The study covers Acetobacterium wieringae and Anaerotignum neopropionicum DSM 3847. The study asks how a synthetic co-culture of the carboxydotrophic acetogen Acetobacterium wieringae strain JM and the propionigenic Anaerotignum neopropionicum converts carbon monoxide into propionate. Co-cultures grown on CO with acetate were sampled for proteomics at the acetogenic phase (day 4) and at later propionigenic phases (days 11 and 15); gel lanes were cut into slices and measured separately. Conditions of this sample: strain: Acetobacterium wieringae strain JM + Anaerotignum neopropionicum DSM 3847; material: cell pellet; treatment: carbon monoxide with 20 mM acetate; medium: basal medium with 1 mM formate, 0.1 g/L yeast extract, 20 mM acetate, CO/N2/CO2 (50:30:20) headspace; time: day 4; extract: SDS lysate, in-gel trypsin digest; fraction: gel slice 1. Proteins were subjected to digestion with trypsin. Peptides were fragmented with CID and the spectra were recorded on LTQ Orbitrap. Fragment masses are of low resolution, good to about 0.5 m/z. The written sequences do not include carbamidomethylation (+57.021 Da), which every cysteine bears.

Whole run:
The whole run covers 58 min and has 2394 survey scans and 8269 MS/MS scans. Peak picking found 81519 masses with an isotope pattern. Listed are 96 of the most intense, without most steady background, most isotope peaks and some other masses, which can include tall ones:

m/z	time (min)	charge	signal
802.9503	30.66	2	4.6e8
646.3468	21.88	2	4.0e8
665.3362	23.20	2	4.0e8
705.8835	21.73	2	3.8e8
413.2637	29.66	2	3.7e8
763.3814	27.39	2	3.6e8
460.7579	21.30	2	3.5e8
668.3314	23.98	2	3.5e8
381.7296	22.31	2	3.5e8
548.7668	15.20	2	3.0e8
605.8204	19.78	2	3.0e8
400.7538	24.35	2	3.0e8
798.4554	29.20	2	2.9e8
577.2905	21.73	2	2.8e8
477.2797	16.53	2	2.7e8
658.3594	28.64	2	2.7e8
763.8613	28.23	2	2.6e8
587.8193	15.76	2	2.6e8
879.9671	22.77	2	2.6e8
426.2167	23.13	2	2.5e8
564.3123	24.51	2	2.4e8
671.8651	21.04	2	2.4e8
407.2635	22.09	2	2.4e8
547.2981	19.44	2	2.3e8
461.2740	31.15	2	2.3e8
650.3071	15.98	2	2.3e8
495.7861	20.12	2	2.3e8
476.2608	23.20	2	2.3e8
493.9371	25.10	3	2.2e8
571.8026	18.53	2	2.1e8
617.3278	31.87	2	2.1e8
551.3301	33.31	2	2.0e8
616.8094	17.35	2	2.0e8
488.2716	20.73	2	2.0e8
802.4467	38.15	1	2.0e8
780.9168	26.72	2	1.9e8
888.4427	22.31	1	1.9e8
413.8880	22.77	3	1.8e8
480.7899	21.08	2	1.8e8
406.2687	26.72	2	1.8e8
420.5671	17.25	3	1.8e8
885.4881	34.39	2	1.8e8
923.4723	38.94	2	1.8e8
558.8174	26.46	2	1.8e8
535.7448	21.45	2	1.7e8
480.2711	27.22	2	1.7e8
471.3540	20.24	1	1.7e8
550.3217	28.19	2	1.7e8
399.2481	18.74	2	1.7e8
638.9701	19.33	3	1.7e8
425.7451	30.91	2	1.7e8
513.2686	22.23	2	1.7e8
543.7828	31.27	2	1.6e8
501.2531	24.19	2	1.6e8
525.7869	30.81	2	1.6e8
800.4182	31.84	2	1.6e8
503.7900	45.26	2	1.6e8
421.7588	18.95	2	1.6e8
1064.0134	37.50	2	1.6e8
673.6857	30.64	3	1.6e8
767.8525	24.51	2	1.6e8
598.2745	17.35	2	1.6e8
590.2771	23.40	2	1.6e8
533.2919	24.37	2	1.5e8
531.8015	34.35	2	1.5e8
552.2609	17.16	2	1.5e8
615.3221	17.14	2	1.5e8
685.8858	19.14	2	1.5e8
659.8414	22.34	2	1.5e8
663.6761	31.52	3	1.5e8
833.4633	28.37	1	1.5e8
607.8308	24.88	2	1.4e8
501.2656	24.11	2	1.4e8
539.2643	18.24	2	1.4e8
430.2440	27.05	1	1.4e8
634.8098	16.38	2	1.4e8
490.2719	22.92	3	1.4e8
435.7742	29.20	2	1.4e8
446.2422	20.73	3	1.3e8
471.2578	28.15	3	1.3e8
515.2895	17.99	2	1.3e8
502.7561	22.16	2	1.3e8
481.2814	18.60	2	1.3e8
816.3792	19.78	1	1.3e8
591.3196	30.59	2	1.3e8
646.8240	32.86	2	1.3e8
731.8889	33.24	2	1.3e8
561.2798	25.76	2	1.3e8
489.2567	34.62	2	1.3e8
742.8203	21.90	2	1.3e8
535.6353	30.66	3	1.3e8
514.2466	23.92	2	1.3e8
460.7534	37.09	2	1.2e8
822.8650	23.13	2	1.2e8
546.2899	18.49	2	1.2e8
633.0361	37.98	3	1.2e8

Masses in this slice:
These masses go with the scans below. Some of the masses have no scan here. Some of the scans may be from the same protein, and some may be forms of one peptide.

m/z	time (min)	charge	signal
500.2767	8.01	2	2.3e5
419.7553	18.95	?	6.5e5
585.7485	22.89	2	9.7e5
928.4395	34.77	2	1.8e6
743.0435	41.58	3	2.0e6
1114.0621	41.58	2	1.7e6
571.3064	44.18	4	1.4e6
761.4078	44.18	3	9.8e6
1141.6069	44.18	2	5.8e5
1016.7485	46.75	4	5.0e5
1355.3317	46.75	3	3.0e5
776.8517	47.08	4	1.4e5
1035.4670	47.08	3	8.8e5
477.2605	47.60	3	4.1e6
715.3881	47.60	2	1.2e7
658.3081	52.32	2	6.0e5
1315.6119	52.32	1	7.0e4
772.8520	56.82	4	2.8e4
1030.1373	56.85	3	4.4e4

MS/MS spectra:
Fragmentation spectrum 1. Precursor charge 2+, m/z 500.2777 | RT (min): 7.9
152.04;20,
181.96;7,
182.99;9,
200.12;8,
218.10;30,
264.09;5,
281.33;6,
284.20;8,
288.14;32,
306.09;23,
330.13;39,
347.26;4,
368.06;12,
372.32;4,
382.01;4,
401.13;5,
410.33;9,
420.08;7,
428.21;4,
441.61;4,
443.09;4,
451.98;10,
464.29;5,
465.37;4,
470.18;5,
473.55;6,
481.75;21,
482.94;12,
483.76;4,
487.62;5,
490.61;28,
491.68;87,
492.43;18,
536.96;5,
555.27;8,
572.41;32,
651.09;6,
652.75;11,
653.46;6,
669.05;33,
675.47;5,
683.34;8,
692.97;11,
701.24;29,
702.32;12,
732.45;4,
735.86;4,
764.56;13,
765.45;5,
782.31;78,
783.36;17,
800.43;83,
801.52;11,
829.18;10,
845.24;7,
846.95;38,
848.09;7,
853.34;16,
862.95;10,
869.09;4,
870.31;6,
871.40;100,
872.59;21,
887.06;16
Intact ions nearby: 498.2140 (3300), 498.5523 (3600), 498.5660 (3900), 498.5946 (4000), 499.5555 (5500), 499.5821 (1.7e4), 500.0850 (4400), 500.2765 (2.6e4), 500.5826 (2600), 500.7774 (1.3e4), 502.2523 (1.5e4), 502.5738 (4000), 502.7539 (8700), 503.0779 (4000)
Best match: KAVEAPGEAK 99%
Source protein: Formate dehydrogenase subunit alpha (fdhF, A0A1F2PKE7)
Assigned peaks: 871.40 y9, 491.68 parent-18^2, 800.43 y8, 782.31 b8, 330.13 y3-17, 572.41 y6, 218.10 y2, 701.24 y7, 872.59 y9 iso1, 783.36 b8 iso1, 853.34 b9, 702.32 y7 iso1, 801.52 y8 iso1, 410.33 b4-18, 182.99 b2-17, 200.12 b2, 683.34 y7-18, 555.27 y6-17, 181.96 b2-18, 281.33 b3-18, 653.46 b7, 347.26 y3, 428.21 b4

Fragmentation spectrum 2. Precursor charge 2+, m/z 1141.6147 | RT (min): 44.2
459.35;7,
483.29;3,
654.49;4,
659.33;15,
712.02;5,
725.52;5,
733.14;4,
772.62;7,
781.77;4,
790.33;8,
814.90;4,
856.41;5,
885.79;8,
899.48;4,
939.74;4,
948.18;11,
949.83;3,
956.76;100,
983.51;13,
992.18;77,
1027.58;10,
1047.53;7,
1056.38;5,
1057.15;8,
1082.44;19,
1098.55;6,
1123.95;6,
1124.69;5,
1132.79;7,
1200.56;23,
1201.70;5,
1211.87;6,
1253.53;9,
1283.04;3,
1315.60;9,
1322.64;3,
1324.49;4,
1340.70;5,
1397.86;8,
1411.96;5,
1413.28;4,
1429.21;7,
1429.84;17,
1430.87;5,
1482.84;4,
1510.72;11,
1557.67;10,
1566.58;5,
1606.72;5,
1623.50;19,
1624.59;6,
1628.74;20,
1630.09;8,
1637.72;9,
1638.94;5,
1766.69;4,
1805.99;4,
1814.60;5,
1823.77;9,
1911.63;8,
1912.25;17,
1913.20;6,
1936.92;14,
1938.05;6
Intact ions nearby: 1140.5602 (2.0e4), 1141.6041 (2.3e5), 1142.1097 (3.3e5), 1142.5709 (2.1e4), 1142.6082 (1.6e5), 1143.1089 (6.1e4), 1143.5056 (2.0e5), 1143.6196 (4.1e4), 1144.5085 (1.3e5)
Best match: AVEAPGEAKNDWEIISLIAQK 90%
Source protein: Formate dehydrogenase subunit alpha (fdhF, A0A1F2PKE7)
Assigned peaks: 956.76 y17^2, 992.18 y18^2, 1200.56 y10, 1628.74 y14, 1623.50 b15, 1082.44 b11, 1429.84 y12, 659.33 y6, 1936.92 b18, 1510.72 b14, 1557.67 y13, 1823.77 b17, 1315.60 y11, 772.62 y7, 459.35 y4, 1624.59 b15 iso1, 1938.05 b18 iso1, 1430.87 y12 iso1, 1606.72 b15-17, 1201.70 y10 iso1, 814.90 y14^2, 1805.99 b17-18

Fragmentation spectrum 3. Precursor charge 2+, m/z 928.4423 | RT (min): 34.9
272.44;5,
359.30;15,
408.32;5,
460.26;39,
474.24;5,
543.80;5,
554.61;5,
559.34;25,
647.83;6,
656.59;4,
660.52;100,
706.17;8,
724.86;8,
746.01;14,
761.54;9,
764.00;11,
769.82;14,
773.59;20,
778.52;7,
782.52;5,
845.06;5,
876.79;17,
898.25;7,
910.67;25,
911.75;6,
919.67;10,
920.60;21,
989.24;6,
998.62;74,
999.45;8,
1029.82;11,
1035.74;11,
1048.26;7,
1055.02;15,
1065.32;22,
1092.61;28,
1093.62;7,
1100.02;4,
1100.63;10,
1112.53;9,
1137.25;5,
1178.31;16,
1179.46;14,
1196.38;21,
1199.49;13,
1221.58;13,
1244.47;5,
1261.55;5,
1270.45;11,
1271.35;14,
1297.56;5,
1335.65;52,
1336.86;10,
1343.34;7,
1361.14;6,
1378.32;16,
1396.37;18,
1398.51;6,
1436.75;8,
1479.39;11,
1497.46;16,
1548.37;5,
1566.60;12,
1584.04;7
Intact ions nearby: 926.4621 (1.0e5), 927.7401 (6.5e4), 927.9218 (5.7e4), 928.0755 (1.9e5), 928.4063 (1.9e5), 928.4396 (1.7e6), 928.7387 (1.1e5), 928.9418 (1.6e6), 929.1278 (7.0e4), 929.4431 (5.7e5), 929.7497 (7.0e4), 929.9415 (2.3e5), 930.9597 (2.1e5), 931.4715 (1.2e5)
Best match: EYDINEGDFITVTSPR 99%
Source protein: Formate dehydrogenase subunit alpha (fdhF, A0A1F2PKE7)
Assigned peaks: 660.52 y6, 1335.65 y12, 460.26 y4, 1092.61 y10, 559.34 y5, 1065.32 b9-18, 920.60 y8, 1196.38 b10, 773.59 y7, 1497.46 b13, 359.30 y3, 1221.58 y11, 1566.60 b14-18, 1035.74 y9, 919.67 parent-18^2, 724.86 y13^2, 1093.62 y10 iso1, 1297.56 b11, 782.52 y14^2, 408.32 b3

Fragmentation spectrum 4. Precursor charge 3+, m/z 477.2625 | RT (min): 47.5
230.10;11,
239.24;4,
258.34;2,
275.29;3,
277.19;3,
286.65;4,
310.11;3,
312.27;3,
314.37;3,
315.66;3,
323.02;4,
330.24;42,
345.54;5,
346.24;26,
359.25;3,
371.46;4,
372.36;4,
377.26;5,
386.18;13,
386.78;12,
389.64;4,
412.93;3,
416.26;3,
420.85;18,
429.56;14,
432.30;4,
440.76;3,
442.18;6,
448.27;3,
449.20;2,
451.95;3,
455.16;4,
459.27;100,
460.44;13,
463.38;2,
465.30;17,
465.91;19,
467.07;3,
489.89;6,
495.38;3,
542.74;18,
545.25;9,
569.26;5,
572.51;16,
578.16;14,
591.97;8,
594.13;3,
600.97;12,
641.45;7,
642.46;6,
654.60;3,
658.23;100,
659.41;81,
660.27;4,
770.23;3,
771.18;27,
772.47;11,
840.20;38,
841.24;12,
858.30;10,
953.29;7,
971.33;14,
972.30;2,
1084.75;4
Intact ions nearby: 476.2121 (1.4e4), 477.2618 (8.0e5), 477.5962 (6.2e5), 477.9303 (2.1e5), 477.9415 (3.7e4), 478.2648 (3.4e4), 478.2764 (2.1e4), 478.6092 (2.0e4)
Relative to scan 2, the neutral mass is about 852.45 Da lighter. The peaks in common include that scan's y4 and y7. Moved by the same mass: scan 2's b11 to 230.10 (b2 here), b14 to 658.23 (b5 here), b17 to 971.33 (b8 here).
Best match: NDWEIISLIAQK 99%
Source protein: Formate dehydrogenase subunit alpha (fdhF, A0A1F2PKE7)
Assigned peaks: 658.23 b5, 459.27 y4, 330.24 y6^2, 346.24 y3, 420.85 b7-18^2, 542.74 b9^2, 572.51 y5, 971.33 b8, 578.16 b10^2, 429.56 b7^2, 460.44 y4 iso1, 386.18 b6^2, 600.97 y10^2, 386.78 y7^2, 230.10 b2, 772.47 y7, 858.30 b7, 545.25 b4, 286.65 y5^2, 275.29 y2, 416.26 b3, 972.30 b8 iso1

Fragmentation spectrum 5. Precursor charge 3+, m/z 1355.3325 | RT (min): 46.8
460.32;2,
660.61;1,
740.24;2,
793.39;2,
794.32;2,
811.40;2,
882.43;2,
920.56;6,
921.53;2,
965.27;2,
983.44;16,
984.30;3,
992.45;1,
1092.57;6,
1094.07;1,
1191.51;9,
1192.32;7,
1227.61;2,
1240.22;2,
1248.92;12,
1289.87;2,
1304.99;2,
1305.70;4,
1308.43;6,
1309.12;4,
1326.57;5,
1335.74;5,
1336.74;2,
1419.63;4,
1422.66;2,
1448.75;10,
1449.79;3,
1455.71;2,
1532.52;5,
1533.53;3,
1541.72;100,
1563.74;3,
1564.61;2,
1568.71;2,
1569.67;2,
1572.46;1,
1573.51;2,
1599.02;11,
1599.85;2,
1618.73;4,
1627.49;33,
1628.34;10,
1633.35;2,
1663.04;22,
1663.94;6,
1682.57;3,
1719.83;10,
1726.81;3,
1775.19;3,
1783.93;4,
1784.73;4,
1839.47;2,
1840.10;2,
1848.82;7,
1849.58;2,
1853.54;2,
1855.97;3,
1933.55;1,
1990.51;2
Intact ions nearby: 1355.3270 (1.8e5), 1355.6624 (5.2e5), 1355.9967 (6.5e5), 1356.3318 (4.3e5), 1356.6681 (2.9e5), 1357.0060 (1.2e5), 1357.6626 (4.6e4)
Compared with scan 3, the neutral mass is about 2208.11 Da heavier. The peaks in common include scan 3's y8, y10 and y12.
Best match: TPGIEEIAGDPFVEINPETAKEYDINEGDFITVTSPR 99%
Source protein: Formate dehydrogenase subunit alpha (fdhF, A0A1F2PKE7)
Assigned peaks: 1541.72 y27^2, 1627.49 y29^2, 1663.04 y30^2, 983.44 b10, 1248.92 y22^2, 1599.02 y28^2, 1448.75 y13, 1719.83 y31^2, 1191.51 y21^2, 920.56 y8, 1092.57 y10, 1335.74 y12, 1326.57 b13, 1783.93 y32^2, 1309.12 b24^2, 1449.79 y13 iso1, 1726.81 y15, 1563.74 y14, 1855.97 y16, 984.30 b10 iso1, 1839.47 y33-18^2, 793.39 b8-18, 1227.61 b12, 811.40 b8, 1455.71 b14, 1564.61 y14 iso1, 1336.74 y12 iso1, 921.53 y8 iso1, 794.32 b8-18 iso1

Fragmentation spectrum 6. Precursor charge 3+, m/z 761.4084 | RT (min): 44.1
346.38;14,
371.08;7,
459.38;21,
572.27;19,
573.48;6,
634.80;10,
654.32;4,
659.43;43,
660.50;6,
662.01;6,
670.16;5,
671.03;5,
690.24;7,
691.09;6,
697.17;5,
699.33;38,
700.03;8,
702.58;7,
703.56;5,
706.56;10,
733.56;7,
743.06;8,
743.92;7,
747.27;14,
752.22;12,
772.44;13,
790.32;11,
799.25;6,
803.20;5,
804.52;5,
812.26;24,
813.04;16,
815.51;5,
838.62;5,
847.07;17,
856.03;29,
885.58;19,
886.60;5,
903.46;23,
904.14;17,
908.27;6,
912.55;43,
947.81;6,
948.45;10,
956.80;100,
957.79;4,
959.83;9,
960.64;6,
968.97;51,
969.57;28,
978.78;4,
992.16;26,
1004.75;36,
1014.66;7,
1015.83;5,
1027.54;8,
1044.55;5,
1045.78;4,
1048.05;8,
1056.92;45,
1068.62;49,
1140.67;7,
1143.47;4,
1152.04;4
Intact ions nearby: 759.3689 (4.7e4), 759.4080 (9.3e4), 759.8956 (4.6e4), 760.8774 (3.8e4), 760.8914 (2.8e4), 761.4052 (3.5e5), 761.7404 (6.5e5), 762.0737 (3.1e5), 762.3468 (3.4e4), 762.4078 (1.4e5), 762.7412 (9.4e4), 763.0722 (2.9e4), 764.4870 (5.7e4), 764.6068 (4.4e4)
The same neutral mass as scan 2, at another charge and at about the same time. The peaks in common include that scan's y4, y6, y7, y17^2 and y18^2.
Best match: AVEAPGEAKNDWEIISLIAQK 99%
Source protein: Formate dehydrogenase subunit alpha (fdhF, A0A1F2PKE7)
Assigned peaks: 956.80 y17^2, 968.97 b18^2, 1068.62 b20^2, 1056.92 y19^2, 659.43 y6, 912.55 b17^2, 699.33 b13^2, 1004.75 b19^2, 856.03 b16^2, 992.16 y18^2, 812.26 b15^2, 903.46 b17-18^2, 459.38 y4, 572.27 y5, 885.58 y8, 847.07 b16-18^2, 346.38 y3, 772.44 y7, 634.80 b12^2, 706.56 y12-18^2, 1014.66 y9, 371.08 b4, 660.50 y6 iso1, 908.27 y16^2, 1015.83 y9 iso1, 886.60 y8 iso1, 654.32 b7

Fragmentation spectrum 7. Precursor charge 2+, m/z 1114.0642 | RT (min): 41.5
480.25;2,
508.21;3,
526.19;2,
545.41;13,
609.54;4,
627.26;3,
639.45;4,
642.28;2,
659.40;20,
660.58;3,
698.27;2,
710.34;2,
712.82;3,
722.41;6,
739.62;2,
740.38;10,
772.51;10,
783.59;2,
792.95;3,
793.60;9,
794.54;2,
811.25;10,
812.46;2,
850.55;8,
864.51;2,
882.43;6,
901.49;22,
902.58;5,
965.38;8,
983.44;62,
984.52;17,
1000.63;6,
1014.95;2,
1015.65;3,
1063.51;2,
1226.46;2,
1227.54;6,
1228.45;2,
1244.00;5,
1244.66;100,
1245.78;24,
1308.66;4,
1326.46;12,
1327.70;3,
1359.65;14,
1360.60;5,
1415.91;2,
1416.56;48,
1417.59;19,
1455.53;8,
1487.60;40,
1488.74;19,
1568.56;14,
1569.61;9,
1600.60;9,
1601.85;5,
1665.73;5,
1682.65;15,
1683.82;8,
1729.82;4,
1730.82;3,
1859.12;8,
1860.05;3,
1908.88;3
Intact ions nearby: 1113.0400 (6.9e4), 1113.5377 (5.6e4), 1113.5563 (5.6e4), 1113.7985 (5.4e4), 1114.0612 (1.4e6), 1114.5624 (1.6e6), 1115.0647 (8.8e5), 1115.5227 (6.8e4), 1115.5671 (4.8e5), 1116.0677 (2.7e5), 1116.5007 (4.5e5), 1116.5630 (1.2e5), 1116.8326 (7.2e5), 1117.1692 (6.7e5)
Against scan 5, the neutral mass is about 1836.86 Da lighter. The peaks in common include that scan's b8, b10, b13 and b14.
Best match: TPGIEEIAGDPFVEINPETAK 99%
Source protein: Formate dehydrogenase subunit alpha (fdhF, A0A1F2PKE7)
Assigned peaks: 1244.66 y11, 983.44 b10, 1416.56 y13, 1487.60 y14, 1245.78 y11 iso1, 901.49 y8, 659.40 y6, 1417.59 y13 iso1, 1488.74 y14 iso1, 984.52 b10 iso1, 1682.65 b16, 1568.56 b15, 1359.65 y12, 545.41 y5, 1326.46 b13, 740.38 b7, 811.25 b8, 772.51 y7, 793.60 b8-18, 1569.61 b15 iso1, 1600.60 y15, 1683.82 b16 iso1, 1455.53 b14, 965.38 b10-18, 850.55 b9-18, 1000.63 y9, 722.41 b7-18, 1665.73 b16-17, 1360.60 y12 iso1, 902.58 y8 iso1, 1729.82 y16, 1308.66 b13-18, 660.58 y6 iso1, 1908.88 b18, 1730.82 y16 iso1, 627.26 b6, 642.28 y6-17, 783.59 a8, 480.25 b5-18, 1014.95 y19^2, 794.54 b8-18 iso1

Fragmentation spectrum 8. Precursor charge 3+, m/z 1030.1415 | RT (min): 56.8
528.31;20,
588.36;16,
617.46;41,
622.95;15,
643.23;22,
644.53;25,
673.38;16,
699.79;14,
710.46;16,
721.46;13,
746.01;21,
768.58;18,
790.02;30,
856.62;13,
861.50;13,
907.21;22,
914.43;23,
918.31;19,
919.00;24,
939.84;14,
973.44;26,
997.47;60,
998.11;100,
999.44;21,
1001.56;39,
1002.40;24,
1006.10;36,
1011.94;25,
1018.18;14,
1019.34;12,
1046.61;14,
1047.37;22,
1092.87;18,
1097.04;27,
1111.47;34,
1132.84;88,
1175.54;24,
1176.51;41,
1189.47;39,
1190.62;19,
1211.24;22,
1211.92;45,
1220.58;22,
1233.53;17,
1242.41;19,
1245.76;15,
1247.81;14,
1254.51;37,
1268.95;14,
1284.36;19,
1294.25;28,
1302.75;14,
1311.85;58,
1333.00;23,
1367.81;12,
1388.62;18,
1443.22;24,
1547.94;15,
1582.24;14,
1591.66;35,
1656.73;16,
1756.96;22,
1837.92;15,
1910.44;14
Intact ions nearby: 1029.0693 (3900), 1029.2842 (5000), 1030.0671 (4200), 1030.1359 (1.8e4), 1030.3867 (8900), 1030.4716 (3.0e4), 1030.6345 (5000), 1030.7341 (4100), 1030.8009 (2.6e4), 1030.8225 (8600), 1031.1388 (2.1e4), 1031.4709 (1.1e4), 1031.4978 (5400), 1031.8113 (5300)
Best match: GFDFNSAEEIMDEIASVTPSYTGVSHER 90%
Source protein: Formate dehydrogenase subunit alpha (fdhF, A0A1F2PKE7)
Assigned peaks: 1132.84 y10, 997.47 b9, 1311.85 y24^2, 1254.51 y23^2, 1111.47 y20^2, 1333.00 y12, 1211.24 y22^2, 1756.96 b16, 746.01 y14^2, 528.31 y4, 768.58 y7-17, 1837.92 b17-18, 1046.61 y19^2, 721.46 b7-18

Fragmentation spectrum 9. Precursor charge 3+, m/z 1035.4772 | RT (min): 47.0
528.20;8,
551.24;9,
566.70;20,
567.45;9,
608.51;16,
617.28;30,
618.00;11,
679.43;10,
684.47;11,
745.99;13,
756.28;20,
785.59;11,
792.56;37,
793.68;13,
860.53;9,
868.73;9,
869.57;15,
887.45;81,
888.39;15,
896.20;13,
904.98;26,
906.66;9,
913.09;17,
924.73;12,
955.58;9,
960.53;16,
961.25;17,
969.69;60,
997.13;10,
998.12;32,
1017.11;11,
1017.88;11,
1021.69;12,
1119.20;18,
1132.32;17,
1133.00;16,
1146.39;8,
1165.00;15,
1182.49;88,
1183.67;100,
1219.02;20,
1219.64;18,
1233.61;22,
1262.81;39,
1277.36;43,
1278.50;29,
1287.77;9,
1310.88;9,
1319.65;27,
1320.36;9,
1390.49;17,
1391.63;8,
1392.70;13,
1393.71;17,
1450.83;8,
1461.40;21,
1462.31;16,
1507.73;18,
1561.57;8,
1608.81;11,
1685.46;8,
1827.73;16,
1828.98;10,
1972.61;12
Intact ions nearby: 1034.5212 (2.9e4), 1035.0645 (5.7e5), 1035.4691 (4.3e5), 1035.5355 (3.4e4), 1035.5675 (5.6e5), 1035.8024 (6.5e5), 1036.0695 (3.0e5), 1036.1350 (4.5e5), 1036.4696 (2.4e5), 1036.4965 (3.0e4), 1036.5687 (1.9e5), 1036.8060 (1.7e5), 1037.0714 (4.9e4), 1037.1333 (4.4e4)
Against scan 8, this peptide measures about 16.01 Da heavier. The peaks in common include that scan's y4 and y14^2. Shifted by that mass, divided by the ion's charge: that scan's y20^2 to 1119.20, y22^2 to 1219.02, y23^2 to 1262.81, y24^2 to 1319.65.
Best match: GFDFNSAEEIM(ox)DEIASVTPSYTGVSHER 90%
Source protein: Formate dehydrogenase subunit alpha (fdhF, A0A1F2PKE7)
Assigned peaks: 1183.67 y21^2, 1262.81 y23^2, 998.12 y18^2, 1319.65 y24^2, 1233.61 y11, 566.70 y10^2, 1219.02 y22^2, 1119.20 y20^2, 1132.32 y10, 745.99 y14^2, 924.73 y17^2, 684.47 y6, 785.59 y7, 1450.83 y26^2, 528.20 y4

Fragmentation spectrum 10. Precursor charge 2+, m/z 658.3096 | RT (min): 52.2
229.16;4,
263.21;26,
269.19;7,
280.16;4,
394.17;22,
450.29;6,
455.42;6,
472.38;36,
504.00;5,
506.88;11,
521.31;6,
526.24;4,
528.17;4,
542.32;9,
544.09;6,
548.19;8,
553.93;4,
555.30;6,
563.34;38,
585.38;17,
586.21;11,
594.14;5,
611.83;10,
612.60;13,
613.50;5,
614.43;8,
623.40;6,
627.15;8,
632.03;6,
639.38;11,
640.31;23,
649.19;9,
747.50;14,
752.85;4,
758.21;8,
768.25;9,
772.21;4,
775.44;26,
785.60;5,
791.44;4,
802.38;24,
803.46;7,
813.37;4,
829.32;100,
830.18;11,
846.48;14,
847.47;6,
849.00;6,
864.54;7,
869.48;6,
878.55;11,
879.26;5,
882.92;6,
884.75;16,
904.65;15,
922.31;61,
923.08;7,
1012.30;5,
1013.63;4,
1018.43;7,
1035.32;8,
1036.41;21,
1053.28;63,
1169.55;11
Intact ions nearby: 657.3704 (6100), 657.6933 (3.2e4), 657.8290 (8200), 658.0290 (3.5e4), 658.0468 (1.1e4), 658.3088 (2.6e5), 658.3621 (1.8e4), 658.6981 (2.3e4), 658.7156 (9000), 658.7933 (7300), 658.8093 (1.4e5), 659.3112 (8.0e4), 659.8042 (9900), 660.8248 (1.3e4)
Best match: GIM(ox)ETNLFMPF 99%
Source protein: Formate dehydrogenase subunit alpha (fdhF, A0A1F2PKE7)
Assigned peaks: 1053.28 b9, 922.31 b8, 263.21 y2, 775.44 b7, 394.17 y3, 1036.41 b9-17, 768.25 y6, 649.19 parent-18^2, 1035.32 b9-18, 758.21 b7-17, 548.19 b5, 869.48 y7

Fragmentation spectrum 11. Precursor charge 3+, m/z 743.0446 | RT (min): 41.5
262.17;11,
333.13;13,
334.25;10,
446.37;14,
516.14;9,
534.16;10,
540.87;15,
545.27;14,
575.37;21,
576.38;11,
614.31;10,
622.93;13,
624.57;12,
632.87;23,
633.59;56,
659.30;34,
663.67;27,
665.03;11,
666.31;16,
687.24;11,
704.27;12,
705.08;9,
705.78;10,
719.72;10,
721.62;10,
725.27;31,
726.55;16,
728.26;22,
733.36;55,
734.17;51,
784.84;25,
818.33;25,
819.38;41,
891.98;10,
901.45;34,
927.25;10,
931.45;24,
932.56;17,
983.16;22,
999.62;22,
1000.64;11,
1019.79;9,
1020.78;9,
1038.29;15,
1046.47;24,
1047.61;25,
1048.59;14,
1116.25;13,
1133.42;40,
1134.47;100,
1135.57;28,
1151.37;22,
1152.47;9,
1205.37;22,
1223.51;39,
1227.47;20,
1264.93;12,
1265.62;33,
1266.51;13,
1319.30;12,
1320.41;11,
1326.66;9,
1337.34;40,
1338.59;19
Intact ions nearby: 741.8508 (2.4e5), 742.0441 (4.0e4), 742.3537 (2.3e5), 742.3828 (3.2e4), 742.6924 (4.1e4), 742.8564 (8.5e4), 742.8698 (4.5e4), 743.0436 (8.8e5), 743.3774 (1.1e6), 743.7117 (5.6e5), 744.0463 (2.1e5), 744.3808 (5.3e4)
The same neutral mass as scan 7, in a different charge state and at about the same time. Shared peaks include that scan's b13, y5, y6 and y8.
Best match: TPGIEEIAGDPFVEINPETAK 90%
Source protein: Formate dehydrogenase subunit alpha (fdhF, A0A1F2PKE7)
Assigned peaks: 901.45 y8, 659.30 y6, 663.67 b13^2, 784.84 b15^2, 728.26 b14^2, 1227.47 b12, 540.87 b11^2, 545.27 y5, 622.93 y11^2, 1326.66 b13

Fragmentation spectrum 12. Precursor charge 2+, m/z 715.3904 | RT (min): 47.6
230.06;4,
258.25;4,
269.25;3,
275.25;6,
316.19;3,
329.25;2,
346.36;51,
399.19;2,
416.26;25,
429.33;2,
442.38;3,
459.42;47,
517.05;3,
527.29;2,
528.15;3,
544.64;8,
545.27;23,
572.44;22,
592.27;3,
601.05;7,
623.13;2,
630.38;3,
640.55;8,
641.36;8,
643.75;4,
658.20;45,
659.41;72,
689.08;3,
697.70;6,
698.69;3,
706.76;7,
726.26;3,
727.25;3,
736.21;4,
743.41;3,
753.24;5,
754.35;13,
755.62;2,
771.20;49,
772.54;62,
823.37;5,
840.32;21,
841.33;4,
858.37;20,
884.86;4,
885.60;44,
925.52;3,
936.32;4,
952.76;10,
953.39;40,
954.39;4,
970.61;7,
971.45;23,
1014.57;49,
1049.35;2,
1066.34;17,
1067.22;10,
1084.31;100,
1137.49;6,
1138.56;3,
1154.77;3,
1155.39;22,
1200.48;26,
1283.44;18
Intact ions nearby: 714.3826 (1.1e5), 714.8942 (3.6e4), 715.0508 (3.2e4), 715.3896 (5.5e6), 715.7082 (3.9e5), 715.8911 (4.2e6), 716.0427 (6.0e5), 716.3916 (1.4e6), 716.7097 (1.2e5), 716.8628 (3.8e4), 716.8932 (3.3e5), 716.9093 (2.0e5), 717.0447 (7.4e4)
Same neutral mass as scan 4, in a different charge state and at about the same time. Shared peaks include scan 4's b7, b8, y2, y3, y4, y5, y7 and y10^2.
Best match: NDWEIISLIAQK 99%
Source protein: Formate dehydrogenase subunit alpha (fdhF, A0A1F2PKE7)
Assigned peaks: 1084.31 b9, 659.41 y6, 772.54 y7, 346.36 y3, 771.20 b6, 1014.57 y9, 459.42 y4, 658.20 b5, 885.60 y8, 953.39 b8-18, 1200.48 y10, 416.26 b3, 971.45 b8, 545.27 b4, 572.44 y5, 1155.39 b10, 840.32 b7-18, 858.37 b7, 1283.44 b11, 1066.34 b9-18, 754.35 b6-17, 1067.22 b9-18 iso1, 641.36 b5-17 or y6-18, 601.05 y10^2, 1137.49 b10-18, 275.25 y2, 753.24 b6-18, 258.25 y2-17, 230.06 b2, 743.41 a6, 630.38 a5, 517.05 a4, 528.15 b4-17, 442.38 y4-17, 527.29 b4-18, 399.19 b3-17, 329.25 y3-17

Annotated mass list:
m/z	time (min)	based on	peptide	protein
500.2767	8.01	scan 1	KAVEAPGEAK	fdhF
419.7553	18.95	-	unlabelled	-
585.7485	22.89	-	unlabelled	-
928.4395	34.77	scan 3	EYDINEGDFITVTSPR	fdhF
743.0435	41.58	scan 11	TPGIEEIAGDPFVEINPETAK	fdhF
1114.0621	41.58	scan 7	TPGIEEIAGDPFVEINPETAK	fdhF
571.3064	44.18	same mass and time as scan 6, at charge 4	AVEAPGEAKNDWEIISLIAQK	fdhF
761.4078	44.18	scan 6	AVEAPGEAKNDWEIISLIAQK	fdhF
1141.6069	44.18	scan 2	AVEAPGEAKNDWEIISLIAQK	fdhF
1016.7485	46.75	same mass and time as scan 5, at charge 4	TPGIEEIAGDPFVEINPETAKEYDINEGDFITVTSPR	fdhF
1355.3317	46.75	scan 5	TPGIEEIAGDPFVEINPETAKEYDINEGDFITVTSPR	fdhF
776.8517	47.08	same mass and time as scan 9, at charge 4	GFDFNSAEEIM(ox)DEIASVTPSYTGVSHER	fdhF
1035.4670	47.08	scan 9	GFDFNSAEEIM(ox)DEIASVTPSYTGVSHER	fdhF
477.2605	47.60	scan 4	NDWEIISLIAQK	fdhF
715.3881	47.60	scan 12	NDWEIISLIAQK	fdhF
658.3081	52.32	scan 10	GIM(ox)ETNLFMPF	fdhF
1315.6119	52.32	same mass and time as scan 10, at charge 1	GIM(ox)ETNLFMPF	fdhF
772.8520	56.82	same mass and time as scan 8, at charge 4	GFDFNSAEEIMDEIASVTPSYTGVSHER	fdhF
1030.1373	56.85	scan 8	GFDFNSAEEIMDEIASVTPSYTGVSHER	fdhF

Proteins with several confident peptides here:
- Scans 1, 2, 3, 4, 5, 6, 7, 8, 9, 10, 11 and 12: 8 peptides of Formate dehydrogenase subunit alpha (fdhF, A0A1F2PKE7). These scans cover residues 675-696, 701-728, 800-836 and 848-858 of its 891 residues.